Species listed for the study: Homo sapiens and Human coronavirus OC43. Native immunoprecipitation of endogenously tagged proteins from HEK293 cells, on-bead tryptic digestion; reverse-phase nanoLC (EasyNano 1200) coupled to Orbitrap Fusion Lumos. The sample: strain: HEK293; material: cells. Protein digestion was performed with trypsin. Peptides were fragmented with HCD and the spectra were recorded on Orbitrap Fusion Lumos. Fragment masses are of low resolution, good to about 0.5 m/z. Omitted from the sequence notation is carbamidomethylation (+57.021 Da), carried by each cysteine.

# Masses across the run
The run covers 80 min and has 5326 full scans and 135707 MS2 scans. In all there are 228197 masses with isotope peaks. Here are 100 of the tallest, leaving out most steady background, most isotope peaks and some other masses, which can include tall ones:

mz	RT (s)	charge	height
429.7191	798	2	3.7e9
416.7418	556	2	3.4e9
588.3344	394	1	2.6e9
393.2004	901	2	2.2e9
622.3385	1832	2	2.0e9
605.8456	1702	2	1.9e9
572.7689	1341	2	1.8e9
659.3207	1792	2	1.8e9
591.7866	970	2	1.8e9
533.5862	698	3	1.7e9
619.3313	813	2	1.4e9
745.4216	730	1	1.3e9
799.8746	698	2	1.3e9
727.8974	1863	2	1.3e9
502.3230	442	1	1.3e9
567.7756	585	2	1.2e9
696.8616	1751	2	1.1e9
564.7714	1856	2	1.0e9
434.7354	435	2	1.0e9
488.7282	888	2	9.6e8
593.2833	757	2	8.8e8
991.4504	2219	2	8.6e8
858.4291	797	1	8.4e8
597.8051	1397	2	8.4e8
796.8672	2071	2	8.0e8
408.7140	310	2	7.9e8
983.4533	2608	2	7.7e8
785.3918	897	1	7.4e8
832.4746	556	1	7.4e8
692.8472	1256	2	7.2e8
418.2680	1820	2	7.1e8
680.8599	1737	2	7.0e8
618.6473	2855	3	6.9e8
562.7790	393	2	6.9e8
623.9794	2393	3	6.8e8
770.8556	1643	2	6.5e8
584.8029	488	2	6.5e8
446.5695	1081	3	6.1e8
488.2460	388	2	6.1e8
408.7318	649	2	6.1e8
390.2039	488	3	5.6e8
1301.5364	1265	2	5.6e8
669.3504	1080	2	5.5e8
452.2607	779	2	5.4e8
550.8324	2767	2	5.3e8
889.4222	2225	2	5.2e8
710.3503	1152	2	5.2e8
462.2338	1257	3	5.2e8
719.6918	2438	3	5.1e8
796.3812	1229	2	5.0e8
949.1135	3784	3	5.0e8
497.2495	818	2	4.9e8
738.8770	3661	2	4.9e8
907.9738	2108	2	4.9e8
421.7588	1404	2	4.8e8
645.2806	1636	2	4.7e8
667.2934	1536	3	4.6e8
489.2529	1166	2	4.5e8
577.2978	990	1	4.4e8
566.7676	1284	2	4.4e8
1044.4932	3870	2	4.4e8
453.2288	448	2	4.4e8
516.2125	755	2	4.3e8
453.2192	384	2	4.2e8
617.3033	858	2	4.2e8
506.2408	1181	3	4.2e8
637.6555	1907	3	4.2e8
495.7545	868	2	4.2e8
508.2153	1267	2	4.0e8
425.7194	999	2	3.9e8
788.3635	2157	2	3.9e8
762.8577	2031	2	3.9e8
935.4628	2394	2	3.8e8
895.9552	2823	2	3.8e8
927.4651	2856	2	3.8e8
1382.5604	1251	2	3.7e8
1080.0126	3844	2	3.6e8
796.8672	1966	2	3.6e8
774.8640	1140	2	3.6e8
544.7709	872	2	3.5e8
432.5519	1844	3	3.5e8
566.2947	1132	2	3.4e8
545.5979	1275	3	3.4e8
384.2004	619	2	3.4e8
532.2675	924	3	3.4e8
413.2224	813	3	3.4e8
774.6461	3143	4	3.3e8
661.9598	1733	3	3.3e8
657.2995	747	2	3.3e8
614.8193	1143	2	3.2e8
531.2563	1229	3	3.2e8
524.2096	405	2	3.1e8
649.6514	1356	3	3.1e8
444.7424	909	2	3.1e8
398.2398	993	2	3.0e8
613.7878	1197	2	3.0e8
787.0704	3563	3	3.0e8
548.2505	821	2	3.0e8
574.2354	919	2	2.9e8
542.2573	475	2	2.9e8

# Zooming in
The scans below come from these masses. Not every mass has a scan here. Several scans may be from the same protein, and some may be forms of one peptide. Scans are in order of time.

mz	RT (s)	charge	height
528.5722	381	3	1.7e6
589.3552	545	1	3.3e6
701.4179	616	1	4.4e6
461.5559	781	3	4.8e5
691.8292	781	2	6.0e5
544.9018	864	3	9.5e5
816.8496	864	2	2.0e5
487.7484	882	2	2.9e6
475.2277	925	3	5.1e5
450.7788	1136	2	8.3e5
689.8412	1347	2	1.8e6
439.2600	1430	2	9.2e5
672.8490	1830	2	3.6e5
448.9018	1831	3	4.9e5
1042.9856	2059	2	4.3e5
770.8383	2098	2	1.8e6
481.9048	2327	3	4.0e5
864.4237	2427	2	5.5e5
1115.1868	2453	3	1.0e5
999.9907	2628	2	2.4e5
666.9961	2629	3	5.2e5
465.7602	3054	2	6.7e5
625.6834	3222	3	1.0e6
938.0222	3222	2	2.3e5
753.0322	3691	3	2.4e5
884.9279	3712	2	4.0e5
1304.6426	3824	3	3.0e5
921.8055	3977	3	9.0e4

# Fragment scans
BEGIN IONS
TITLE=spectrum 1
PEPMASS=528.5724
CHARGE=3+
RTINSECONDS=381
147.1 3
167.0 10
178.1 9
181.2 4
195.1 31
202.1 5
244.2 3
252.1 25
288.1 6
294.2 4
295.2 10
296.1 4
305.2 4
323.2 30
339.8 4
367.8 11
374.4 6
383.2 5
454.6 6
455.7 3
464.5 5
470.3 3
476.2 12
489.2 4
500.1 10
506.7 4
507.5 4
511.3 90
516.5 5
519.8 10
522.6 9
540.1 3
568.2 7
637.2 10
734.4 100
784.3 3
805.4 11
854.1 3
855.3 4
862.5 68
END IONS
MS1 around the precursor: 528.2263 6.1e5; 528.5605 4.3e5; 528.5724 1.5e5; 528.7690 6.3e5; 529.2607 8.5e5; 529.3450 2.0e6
Annotation:
147.1 y1
294.2 y2
476.2 y14(3+)
568.2 b6
516.5 b11(2+)
805.4 b9-18
522.6 p-18(3+)
Top candidate: SAHGTNPASAHMAGM[Oxidation]K
Confidence in the match: less likely, 25%
Competing matches: SAHGTNPASAHM[Oxidation]AGMK [less likely, 15%]
The site of the modification is ambiguous.

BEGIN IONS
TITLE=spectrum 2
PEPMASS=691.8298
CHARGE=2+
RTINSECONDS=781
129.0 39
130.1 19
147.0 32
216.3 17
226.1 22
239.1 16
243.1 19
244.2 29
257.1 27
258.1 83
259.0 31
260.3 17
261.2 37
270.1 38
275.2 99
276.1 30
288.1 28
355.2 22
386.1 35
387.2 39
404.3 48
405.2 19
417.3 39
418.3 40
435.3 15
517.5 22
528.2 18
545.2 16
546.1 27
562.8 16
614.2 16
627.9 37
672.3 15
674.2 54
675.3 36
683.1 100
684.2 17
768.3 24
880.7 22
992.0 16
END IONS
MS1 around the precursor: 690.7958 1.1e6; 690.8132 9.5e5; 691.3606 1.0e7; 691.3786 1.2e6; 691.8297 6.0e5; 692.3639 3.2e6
Annotation:
147.0 y1
261.2 y2
768.3 y6
244.2 b2
129.0 y1-18
243.1 y2-18
614.2 y5-17
226.1 b2-18
355.2 b3-18
216.3 a2
683.1 p-18(2+)
Top candidate: ENEELHQELNK
Confidence in the match: almost certain, 99%

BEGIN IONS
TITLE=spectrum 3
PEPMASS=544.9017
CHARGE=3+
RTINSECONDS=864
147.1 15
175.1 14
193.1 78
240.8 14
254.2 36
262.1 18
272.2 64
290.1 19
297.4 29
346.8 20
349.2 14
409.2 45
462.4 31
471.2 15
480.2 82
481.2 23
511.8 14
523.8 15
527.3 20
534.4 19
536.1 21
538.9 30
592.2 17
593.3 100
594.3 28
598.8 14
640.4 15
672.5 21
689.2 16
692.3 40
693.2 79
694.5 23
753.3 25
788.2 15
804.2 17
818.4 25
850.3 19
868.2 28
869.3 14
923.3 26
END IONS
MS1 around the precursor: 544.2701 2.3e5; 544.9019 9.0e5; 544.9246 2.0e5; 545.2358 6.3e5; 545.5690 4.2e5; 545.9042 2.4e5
Annotation:
175.1 y1
272.2 y2
409.2 y3
480.2 y4
240.8 y4(2+)
593.3 y5
297.4 y5(2+)
692.3 y6
346.8 y6(2+)
850.3 y8
534.4 y10(2+)
598.8 y11(2+)
290.1 b2
471.2 b8(2+)
254.2 y2-18
511.8 b9-18(2+)
262.1 a2
462.4 b8-18(2+) or y4-18
672.5 y12(2+) or b12-18(2+)
538.9 p-18(3+)
481.2 y4 13C
594.3 y5 13C
Top candidate: CEM[Oxidation]EGCGTVLAHPR
Confidence in the match: almost certain, 99%

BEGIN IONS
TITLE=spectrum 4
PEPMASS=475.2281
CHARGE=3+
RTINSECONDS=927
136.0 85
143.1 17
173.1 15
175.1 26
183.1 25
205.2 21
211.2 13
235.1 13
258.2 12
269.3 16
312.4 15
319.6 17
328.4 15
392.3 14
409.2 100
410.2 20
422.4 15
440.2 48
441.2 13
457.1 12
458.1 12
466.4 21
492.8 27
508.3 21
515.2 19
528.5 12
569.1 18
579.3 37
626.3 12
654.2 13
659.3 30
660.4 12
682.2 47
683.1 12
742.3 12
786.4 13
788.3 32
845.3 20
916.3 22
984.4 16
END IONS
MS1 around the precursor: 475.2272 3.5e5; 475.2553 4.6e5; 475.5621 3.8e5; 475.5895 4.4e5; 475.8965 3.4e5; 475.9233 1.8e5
Annotation:
175.1 y1
409.2 y3
205.2 y3(2+)
508.3 y4
579.3 y5
742.3 y6
569.1 b6
682.2 b7
845.3 b8
916.3 b9
136.0 Y immonium
410.2 y3 13C
683.1 b7 13C
Top candidate: GGHSDDLYAVPHR
Confidence in the match: almost certain, 99%

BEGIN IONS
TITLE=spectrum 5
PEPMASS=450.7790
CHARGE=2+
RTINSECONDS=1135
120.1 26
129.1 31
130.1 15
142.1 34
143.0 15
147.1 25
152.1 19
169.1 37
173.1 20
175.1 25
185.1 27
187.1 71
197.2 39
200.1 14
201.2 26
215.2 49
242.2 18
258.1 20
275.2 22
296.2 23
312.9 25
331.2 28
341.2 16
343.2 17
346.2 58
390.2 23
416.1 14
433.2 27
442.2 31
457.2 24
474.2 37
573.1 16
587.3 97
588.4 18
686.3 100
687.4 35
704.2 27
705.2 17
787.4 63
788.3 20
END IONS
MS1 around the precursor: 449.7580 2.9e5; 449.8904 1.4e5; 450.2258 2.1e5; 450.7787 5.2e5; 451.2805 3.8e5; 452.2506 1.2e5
Annotation:
147.1 y1
275.2 y2
346.2 y3
474.2 y4
587.3 y5
686.3 y6
787.4 y7
215.2 b2
129.1 y1-18
258.1 y2-17
457.2 y4-17
197.2 b2-18
296.2 b3-18
187.1 a2
442.2 p-18(2+)
588.4 y5 13C
687.4 y6 13C
788.3 y7 13C
Top candidate: LTVLQAQK
Confidence in the match: almost certain, 99%

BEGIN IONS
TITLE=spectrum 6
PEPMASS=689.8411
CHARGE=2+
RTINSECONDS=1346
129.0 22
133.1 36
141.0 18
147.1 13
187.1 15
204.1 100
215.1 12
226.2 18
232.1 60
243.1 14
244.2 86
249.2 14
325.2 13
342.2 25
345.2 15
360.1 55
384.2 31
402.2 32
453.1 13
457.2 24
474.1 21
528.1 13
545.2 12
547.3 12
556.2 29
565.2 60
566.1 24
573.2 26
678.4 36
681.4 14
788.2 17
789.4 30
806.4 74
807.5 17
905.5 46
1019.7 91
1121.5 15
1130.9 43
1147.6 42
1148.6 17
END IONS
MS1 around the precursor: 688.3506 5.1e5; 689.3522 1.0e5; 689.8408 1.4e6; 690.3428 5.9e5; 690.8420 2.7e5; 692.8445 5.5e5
Annotation:
147.1 y1
244.2 y2
345.2 y3
402.2 y4
565.2 y5
678.4 y6
806.4 y7
905.5 y8
1147.6 y10
232.1 b2
360.1 b3
474.1 b4
573.2 b5
129.0 y1-18
226.2 y2-18
384.2 y4-18
547.3 y5-18
789.4 y7-17
342.2 b3-18
457.2 b4-17
556.2 b5-17
133.1 a1
204.1 a2
545.2 a5
566.1 y5 13C
807.5 y7 13C
1148.6 y10 13C
Top candidate: CAQNVQLYGTPK
Confidence in the match: almost certain, 99%

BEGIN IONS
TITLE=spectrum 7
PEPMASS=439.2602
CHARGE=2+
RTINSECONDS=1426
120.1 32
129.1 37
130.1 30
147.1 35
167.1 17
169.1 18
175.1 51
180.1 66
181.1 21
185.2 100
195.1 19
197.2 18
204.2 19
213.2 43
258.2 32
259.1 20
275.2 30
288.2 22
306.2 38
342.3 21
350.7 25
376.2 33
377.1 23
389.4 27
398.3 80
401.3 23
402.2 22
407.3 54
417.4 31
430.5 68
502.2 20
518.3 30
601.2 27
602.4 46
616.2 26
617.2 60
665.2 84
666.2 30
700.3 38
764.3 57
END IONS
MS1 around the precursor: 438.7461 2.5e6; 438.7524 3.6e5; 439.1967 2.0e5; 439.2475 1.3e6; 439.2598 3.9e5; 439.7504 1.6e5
Annotation: none
Top candidate: unknown

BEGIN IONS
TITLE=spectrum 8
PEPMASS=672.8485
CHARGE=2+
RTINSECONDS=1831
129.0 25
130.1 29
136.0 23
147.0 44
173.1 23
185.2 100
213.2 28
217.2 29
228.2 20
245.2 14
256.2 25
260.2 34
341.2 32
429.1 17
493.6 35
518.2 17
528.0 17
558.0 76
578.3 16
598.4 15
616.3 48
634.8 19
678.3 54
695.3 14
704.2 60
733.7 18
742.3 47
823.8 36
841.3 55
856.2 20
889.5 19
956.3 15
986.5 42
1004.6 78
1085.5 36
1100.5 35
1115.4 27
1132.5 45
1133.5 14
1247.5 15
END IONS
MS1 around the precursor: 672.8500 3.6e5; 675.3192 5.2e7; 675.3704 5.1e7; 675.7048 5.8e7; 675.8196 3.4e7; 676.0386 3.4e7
Annotation:
147.0 y1
260.2 y2
518.2 y4
704.2 y5
841.3 y6
1004.6 y7
1132.5 y8
616.3 y9(2+)
213.2 b2
341.2 b3
956.3 b7
1085.5 b8
129.0 y1-18
130.1 y1-17
1115.4 y8-17
185.2 a2
136.0 Y immonium
1133.5 y8 13C
Top candidate: IVQYHWEELK
Confidence in the match: almost certain, 99%

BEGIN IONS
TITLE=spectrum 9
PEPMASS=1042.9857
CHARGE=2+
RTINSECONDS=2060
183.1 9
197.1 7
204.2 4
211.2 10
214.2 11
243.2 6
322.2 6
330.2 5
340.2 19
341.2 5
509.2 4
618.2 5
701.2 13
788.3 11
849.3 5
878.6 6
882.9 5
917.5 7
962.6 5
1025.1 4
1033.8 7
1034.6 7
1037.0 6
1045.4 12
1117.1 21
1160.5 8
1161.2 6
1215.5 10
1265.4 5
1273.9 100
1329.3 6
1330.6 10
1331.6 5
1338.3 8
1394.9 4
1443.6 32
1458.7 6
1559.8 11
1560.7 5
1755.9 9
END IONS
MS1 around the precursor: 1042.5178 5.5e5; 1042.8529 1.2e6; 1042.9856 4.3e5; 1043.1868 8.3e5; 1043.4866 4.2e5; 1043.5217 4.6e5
Annotation:
701.2 y5
788.3 y6
917.5 y7
1045.4 y8
1215.5 y10
1330.6 y11
1458.7 y12
1559.8 y13
1755.9 y15
878.6 y15(2+)
243.2 b2
330.2 b3
509.2 b5-17
1033.8 p-18(2+)
1331.6 y11 13C
1560.7 y13 13C
Top candidate: QNSPVTQDGIQESPWQDR
Confidence in the match: almost certain, 99%

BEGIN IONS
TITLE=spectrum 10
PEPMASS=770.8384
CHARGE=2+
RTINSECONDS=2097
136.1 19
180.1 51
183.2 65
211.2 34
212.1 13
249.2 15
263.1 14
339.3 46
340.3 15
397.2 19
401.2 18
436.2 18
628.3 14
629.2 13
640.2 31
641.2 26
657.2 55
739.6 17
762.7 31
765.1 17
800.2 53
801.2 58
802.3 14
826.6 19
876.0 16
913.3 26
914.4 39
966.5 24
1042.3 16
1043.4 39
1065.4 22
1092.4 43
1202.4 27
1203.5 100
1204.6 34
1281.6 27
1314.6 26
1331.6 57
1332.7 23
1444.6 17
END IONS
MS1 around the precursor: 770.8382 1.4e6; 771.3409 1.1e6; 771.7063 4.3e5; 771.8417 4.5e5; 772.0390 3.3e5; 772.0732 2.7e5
Annotation:
436.2 y3
640.2 y5
800.2 y6
913.3 y7
1042.3 y8
1202.4 y9
211.2 b2
339.3 b3
628.3 b5
183.2 a2
762.7 p-17(2+)
Top candidate: PLQCEICGFTCR
Confidence in the match: almost certain, 99%

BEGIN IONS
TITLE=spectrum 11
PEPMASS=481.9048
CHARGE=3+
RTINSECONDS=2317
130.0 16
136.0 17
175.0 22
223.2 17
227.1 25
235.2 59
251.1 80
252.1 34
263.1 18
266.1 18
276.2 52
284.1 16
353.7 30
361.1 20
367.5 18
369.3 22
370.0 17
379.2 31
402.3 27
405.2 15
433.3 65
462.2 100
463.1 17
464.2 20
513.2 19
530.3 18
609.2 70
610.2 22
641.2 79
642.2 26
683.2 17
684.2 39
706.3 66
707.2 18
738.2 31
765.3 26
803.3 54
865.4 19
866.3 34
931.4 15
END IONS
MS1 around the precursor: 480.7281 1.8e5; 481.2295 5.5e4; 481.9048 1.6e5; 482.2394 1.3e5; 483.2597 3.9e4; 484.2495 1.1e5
Annotation:
175.0 y1
276.2 y2
405.2 y3
462.2 y4
609.2 y5
706.3 y6
353.7 y6(2+)
803.3 y7
402.3 y7(2+)
931.4 y8
263.1 b2
513.2 b4
641.2 b5
738.2 b6
370.0 b6(2+)
235.2 a2
361.1 b6-17(2+) or b6-18(2+)
463.1 y4 13C
610.2 y5 13C
642.2 b5 13C
707.2 y6 13C
Top candidate: DFLHQPPFGETR
Confidence in the match: almost certain, 99%

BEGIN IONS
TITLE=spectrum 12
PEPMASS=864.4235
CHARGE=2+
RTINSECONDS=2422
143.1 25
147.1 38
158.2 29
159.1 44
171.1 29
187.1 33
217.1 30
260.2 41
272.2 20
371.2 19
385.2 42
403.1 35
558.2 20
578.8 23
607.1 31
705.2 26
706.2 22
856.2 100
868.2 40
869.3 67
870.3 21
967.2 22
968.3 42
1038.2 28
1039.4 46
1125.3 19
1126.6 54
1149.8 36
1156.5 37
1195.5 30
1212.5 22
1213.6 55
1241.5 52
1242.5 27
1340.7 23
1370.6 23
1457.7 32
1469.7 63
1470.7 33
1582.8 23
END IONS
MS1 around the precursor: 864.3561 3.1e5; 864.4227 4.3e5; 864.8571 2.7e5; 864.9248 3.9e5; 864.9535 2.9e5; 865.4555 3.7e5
Annotation:
147.1 y1
260.2 y2
967.2 b9
1212.5 a11
558.2 y5-17 or b5-17
Top candidate: WDGESHALAWSIDLK
Confidence in the match: less likely, 30%

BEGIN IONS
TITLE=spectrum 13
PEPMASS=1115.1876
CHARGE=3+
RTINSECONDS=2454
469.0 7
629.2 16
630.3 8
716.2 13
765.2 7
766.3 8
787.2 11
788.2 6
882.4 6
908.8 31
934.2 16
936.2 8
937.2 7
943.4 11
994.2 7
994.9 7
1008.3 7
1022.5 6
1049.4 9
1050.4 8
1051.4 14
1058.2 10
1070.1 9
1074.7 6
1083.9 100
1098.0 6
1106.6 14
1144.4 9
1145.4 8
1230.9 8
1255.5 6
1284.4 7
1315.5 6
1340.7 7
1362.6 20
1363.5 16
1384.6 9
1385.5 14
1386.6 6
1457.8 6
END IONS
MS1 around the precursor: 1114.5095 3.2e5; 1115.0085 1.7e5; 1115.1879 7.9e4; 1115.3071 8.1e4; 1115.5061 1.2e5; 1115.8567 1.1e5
Annotation:
629.2 y6
716.2 y7
787.2 y8
943.4 y10
1144.4 y13
936.2 b8
1049.4 b9
1384.6 b12
766.3 a6
630.3 y6 13C
788.2 y8 13C
1145.4 y13 13C
Top candidate: RYCINSAALSFTPADSSGTAEGGSGVASPAQADK
Confidence in the match: about even, 60%

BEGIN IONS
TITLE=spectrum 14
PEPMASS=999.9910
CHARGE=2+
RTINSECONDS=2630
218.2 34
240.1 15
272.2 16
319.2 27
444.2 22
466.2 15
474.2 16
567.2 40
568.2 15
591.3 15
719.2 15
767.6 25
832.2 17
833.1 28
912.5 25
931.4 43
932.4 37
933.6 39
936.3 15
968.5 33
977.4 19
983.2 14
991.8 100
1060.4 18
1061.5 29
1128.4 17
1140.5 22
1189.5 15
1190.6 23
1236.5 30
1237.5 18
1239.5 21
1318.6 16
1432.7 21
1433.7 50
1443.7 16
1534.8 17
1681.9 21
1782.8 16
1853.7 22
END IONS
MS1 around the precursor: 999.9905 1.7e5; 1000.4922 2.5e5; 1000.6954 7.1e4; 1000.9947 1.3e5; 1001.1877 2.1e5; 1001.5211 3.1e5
Annotation:
218.2 y2
319.2 y3
466.2 y4
567.2 y5
272.2 b2
591.3 b5
719.2 b6
832.2 b7
931.4 b8
1060.4 b9
1189.5 b10
1432.7 b13
767.6 b14(2+)
474.2 b4-18
991.8 p-17(2+)
568.2 y5 13C
Top candidate: RDYGVQLVEEGADTFTAK
Confidence in the match: almost certain, 99%

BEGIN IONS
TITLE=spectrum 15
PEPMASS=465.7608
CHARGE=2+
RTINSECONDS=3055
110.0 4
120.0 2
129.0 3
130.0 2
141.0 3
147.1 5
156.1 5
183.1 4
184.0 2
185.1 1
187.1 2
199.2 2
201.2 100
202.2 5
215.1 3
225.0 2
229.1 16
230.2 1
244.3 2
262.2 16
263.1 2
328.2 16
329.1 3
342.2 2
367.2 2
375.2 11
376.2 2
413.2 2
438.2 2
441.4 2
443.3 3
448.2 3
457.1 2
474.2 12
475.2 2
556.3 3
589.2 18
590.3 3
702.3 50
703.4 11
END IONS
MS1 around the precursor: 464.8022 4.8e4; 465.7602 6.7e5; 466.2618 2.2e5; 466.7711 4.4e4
Annotation:
147.1 y1
375.2 y3
474.2 y4
702.3 y6
328.2 b3
556.3 b5
129.0 y1-18
201.2 a2
229.1 b2 or y2-17
376.2 y3 13C
475.2 y4 13C
703.4 y6 13C
Top candidate: VEVEVEVK
Confidence in the match: about even, 45%
Competing matches: DIIDDLVK [less likely, 25%]
Different peptides fit this precursor.

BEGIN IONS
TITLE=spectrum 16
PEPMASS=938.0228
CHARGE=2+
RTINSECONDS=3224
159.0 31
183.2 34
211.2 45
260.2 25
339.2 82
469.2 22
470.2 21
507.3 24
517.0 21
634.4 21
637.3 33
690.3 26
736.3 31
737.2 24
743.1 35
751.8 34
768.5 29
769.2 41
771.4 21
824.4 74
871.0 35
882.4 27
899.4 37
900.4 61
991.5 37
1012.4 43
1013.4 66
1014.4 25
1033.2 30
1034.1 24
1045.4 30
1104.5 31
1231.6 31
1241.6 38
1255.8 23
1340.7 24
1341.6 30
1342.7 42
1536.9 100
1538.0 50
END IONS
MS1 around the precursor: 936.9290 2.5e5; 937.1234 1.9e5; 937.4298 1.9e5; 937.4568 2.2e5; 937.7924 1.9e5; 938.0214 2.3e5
Annotation:
260.2 y2
690.3 y6
991.5 y8
1104.5 y9
1241.6 y10
1340.7 y11
1536.9 y13
769.2 y13(2+)
211.2 b2
339.2 b3
634.4 b6
771.4 b7
751.8 b13(2+)
183.2 a2
507.3 a5
159.0 W immonium
1538.0 y13 13C
Top candidate: PLQPVVHIWDSETLLK
Confidence in the match: almost certain, 99%

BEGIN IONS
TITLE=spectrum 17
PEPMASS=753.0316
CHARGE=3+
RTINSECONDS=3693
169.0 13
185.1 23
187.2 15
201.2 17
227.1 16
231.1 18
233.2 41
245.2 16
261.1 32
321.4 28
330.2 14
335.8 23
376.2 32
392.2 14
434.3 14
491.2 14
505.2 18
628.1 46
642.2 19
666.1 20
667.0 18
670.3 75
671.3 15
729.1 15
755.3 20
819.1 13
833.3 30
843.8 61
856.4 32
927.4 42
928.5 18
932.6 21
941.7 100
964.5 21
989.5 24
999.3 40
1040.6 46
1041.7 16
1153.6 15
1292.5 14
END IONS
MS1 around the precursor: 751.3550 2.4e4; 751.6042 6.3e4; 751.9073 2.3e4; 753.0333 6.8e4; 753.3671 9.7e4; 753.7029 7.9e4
Annotation:
434.3 y4
505.2 y5
642.2 y6
755.3 y7
856.4 y8
927.4 y9
1040.6 y10
1153.6 y11
843.8 y15(2+)
941.7 y17(2+)
628.1 y17(3+)
999.3 y18(2+)
261.1 b2
376.2 b3
666.1 b11(2+)
932.6 y17-18(2+)
233.2 a2
833.3 a7
928.5 y9 13C
1041.7 y10 13C
Top candidate: MEDPVCENEILATLHAISSK
Confidence in the match: almost certain, 99%

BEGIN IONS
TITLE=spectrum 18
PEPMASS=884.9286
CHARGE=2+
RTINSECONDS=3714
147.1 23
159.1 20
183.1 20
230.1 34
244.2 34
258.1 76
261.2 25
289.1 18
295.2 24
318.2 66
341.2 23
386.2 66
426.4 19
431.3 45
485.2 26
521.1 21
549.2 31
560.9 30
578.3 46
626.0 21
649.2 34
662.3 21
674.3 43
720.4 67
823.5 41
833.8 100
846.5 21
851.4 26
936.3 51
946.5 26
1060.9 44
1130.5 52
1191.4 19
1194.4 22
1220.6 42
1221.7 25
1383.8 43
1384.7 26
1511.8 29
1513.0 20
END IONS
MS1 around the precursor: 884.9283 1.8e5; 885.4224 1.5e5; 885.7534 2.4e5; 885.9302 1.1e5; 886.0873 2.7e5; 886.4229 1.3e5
Annotation:
147.1 y1
261.2 y2
318.2 y3
431.3 y4
578.3 y5
649.2 y6
720.4 y7
833.8 y8
946.5 y9
1060.9 y10
1220.6 y11
1383.8 y12
1511.8 y13
258.1 b2
386.2 b3
549.2 b4
823.5 b6
936.3 b7
1191.4 b10
230.1 a2
521.1 a4
1221.7 y11 13C
1384.7 y12 13C
1513.0 y13 13C
Top candidate: PCQYCNIIAAFIGNK
Confidence in the match: almost certain, 99%

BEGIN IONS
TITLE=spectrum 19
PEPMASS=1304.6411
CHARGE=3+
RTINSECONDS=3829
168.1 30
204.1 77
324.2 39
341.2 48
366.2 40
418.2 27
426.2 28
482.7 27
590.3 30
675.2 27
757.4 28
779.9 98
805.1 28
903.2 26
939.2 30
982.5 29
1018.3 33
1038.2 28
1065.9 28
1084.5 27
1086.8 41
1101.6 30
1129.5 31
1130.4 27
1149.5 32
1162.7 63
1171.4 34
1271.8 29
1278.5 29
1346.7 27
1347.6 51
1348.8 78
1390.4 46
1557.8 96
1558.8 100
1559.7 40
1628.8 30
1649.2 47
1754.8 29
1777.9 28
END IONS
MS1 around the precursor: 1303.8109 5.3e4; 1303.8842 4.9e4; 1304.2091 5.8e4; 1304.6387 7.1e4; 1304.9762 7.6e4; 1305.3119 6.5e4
Annotation:
418.2 y4
903.2 y8
1018.3 y9
1348.8 y13
1558.8 y15
779.9 y15(2+)
1065.9 y22(2+)
1171.4 y24(2+)
1271.8 y26(2+)
757.4 y7-17
675.2 y6 or y13(2+)
1559.7 y15 13C
Top candidate: TLGGYSWGLGPAPLLSPDPSSASAAPIGSGEDEVQQ[Deamidated]TAAR
Confidence in the match: less likely, 35%
Competing matches: TLGGYSWGLGPAPLLSPDPSSASAAPIGSGEDEVQ[Deamidated]QTAAR [less likely, 25%]
The site of the modification is ambiguous.

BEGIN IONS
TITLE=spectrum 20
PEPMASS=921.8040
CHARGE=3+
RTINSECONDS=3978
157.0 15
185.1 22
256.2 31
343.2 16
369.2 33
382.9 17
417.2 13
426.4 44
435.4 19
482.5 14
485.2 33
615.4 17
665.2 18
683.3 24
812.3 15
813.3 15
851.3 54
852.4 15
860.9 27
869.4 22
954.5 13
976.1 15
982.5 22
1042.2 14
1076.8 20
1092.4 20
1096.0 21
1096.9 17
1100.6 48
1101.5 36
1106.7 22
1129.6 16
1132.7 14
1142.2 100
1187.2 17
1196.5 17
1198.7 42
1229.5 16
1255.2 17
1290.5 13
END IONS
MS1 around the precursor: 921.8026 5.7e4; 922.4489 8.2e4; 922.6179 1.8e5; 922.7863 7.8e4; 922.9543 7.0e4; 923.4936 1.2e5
Annotation:
1092.4 y10
1229.5 y11
615.4 y11(2+)
851.3 y16(2+)
976.1 y18(2+)
1290.5 y24(2+)
185.1 b2
256.2 b3
369.2 b4
482.5 b5
1132.7 y21-18(2+)
157.0 a2 or y1-18
Top candidate: AIALIAEMIHTASLVHDDVIDDASSR
Confidence in the match: highly likely, 90%

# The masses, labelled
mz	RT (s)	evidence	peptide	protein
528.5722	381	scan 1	SAHGTNPASAHMAGM[Oxidation]K (only a guess)	GLDC, if the peptide is right
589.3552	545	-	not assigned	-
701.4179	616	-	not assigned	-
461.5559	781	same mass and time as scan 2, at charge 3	ENEELHQELNK	CEP89
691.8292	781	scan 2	ENEELHQELNK	CEP89
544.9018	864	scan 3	CEM[Oxidation]EGCGTVLAHPR	ZFP91
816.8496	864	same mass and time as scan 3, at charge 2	CEM[Oxidation]EGCGTVLAHPR	ZFP91
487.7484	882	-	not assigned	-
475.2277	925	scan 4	GGHSDDLYAVPHR	CEP89
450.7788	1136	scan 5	LTVLQAQK	CEP89
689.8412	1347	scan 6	CAQNVQLYGTPK	FAM76A
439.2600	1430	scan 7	not assigned	-
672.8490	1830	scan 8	IVQYHWEELK	KIAA0319L
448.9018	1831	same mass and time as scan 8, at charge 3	IVQYHWEELK	KIAA0319L
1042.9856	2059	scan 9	QNSPVTQDGIQESPWQDR	BCAR3
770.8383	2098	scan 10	PLQCEICGFTCR	ZFP91 (or a close relative)
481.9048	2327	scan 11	DFLHQPPFGETR	TMEM161A
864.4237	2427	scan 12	WDGESHALAWSIDLK (only a guess)	EML3, if the peptide is right
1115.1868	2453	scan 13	RYCINSAALSFTPADSSGTAEGGSGVASPAQADK (uncertain)	MSRB3, if the peptide is right
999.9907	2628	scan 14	RDYGVQLVEEGADTFTAK	MRPL15
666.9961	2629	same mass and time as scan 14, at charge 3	RDYGVQLVEEGADTFTAK	MRPL15
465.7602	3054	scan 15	VEVEVEVK (only a guess)	ZFP91, if the peptide is right
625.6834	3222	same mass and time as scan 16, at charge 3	PLQPVVHIWDSETLLK	EML3
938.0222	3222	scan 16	PLQPVVHIWDSETLLK	EML3
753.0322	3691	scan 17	MEDPVCENEILATLHAISSK	GLDC
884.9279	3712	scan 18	PCQYCNIIAAFIGNK	FAM76A
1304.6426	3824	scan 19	TLGGYSWGLGPAPLLSPDPSSASAAPIGSGEDEVQQ[Deamidated]TAAR (only a guess)	TMEM161A, if the peptide is right
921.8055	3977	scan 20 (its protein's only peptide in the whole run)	AIALIAEMIHTASLVHDDVIDDASSR	PDSS1 (rests on one peptide)

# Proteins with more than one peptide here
- Scans 2, 4 and 5: 3 peptides of Centrosomal protein of 89 kDa (CEP89, Q96ST8). These scans cover residues 150-162, 404-414 and 542-549 of its 783 residues.
- Scans 3 and 10: 2 peptides of E3 ubiquitin-protein ligase ZFP91 (ZFP91, Q96JP5). These scans cover residues 313-326 and 399-410 of its 570 residues. 1 of the peptides could also come from a close relative. Scan 15 may belong here too.
- Scans 6 and 18: 2 peptides of Protein FAM76A (FAM76A, Q8TAV0). These scans cover residues 58-84 of its 307 residues.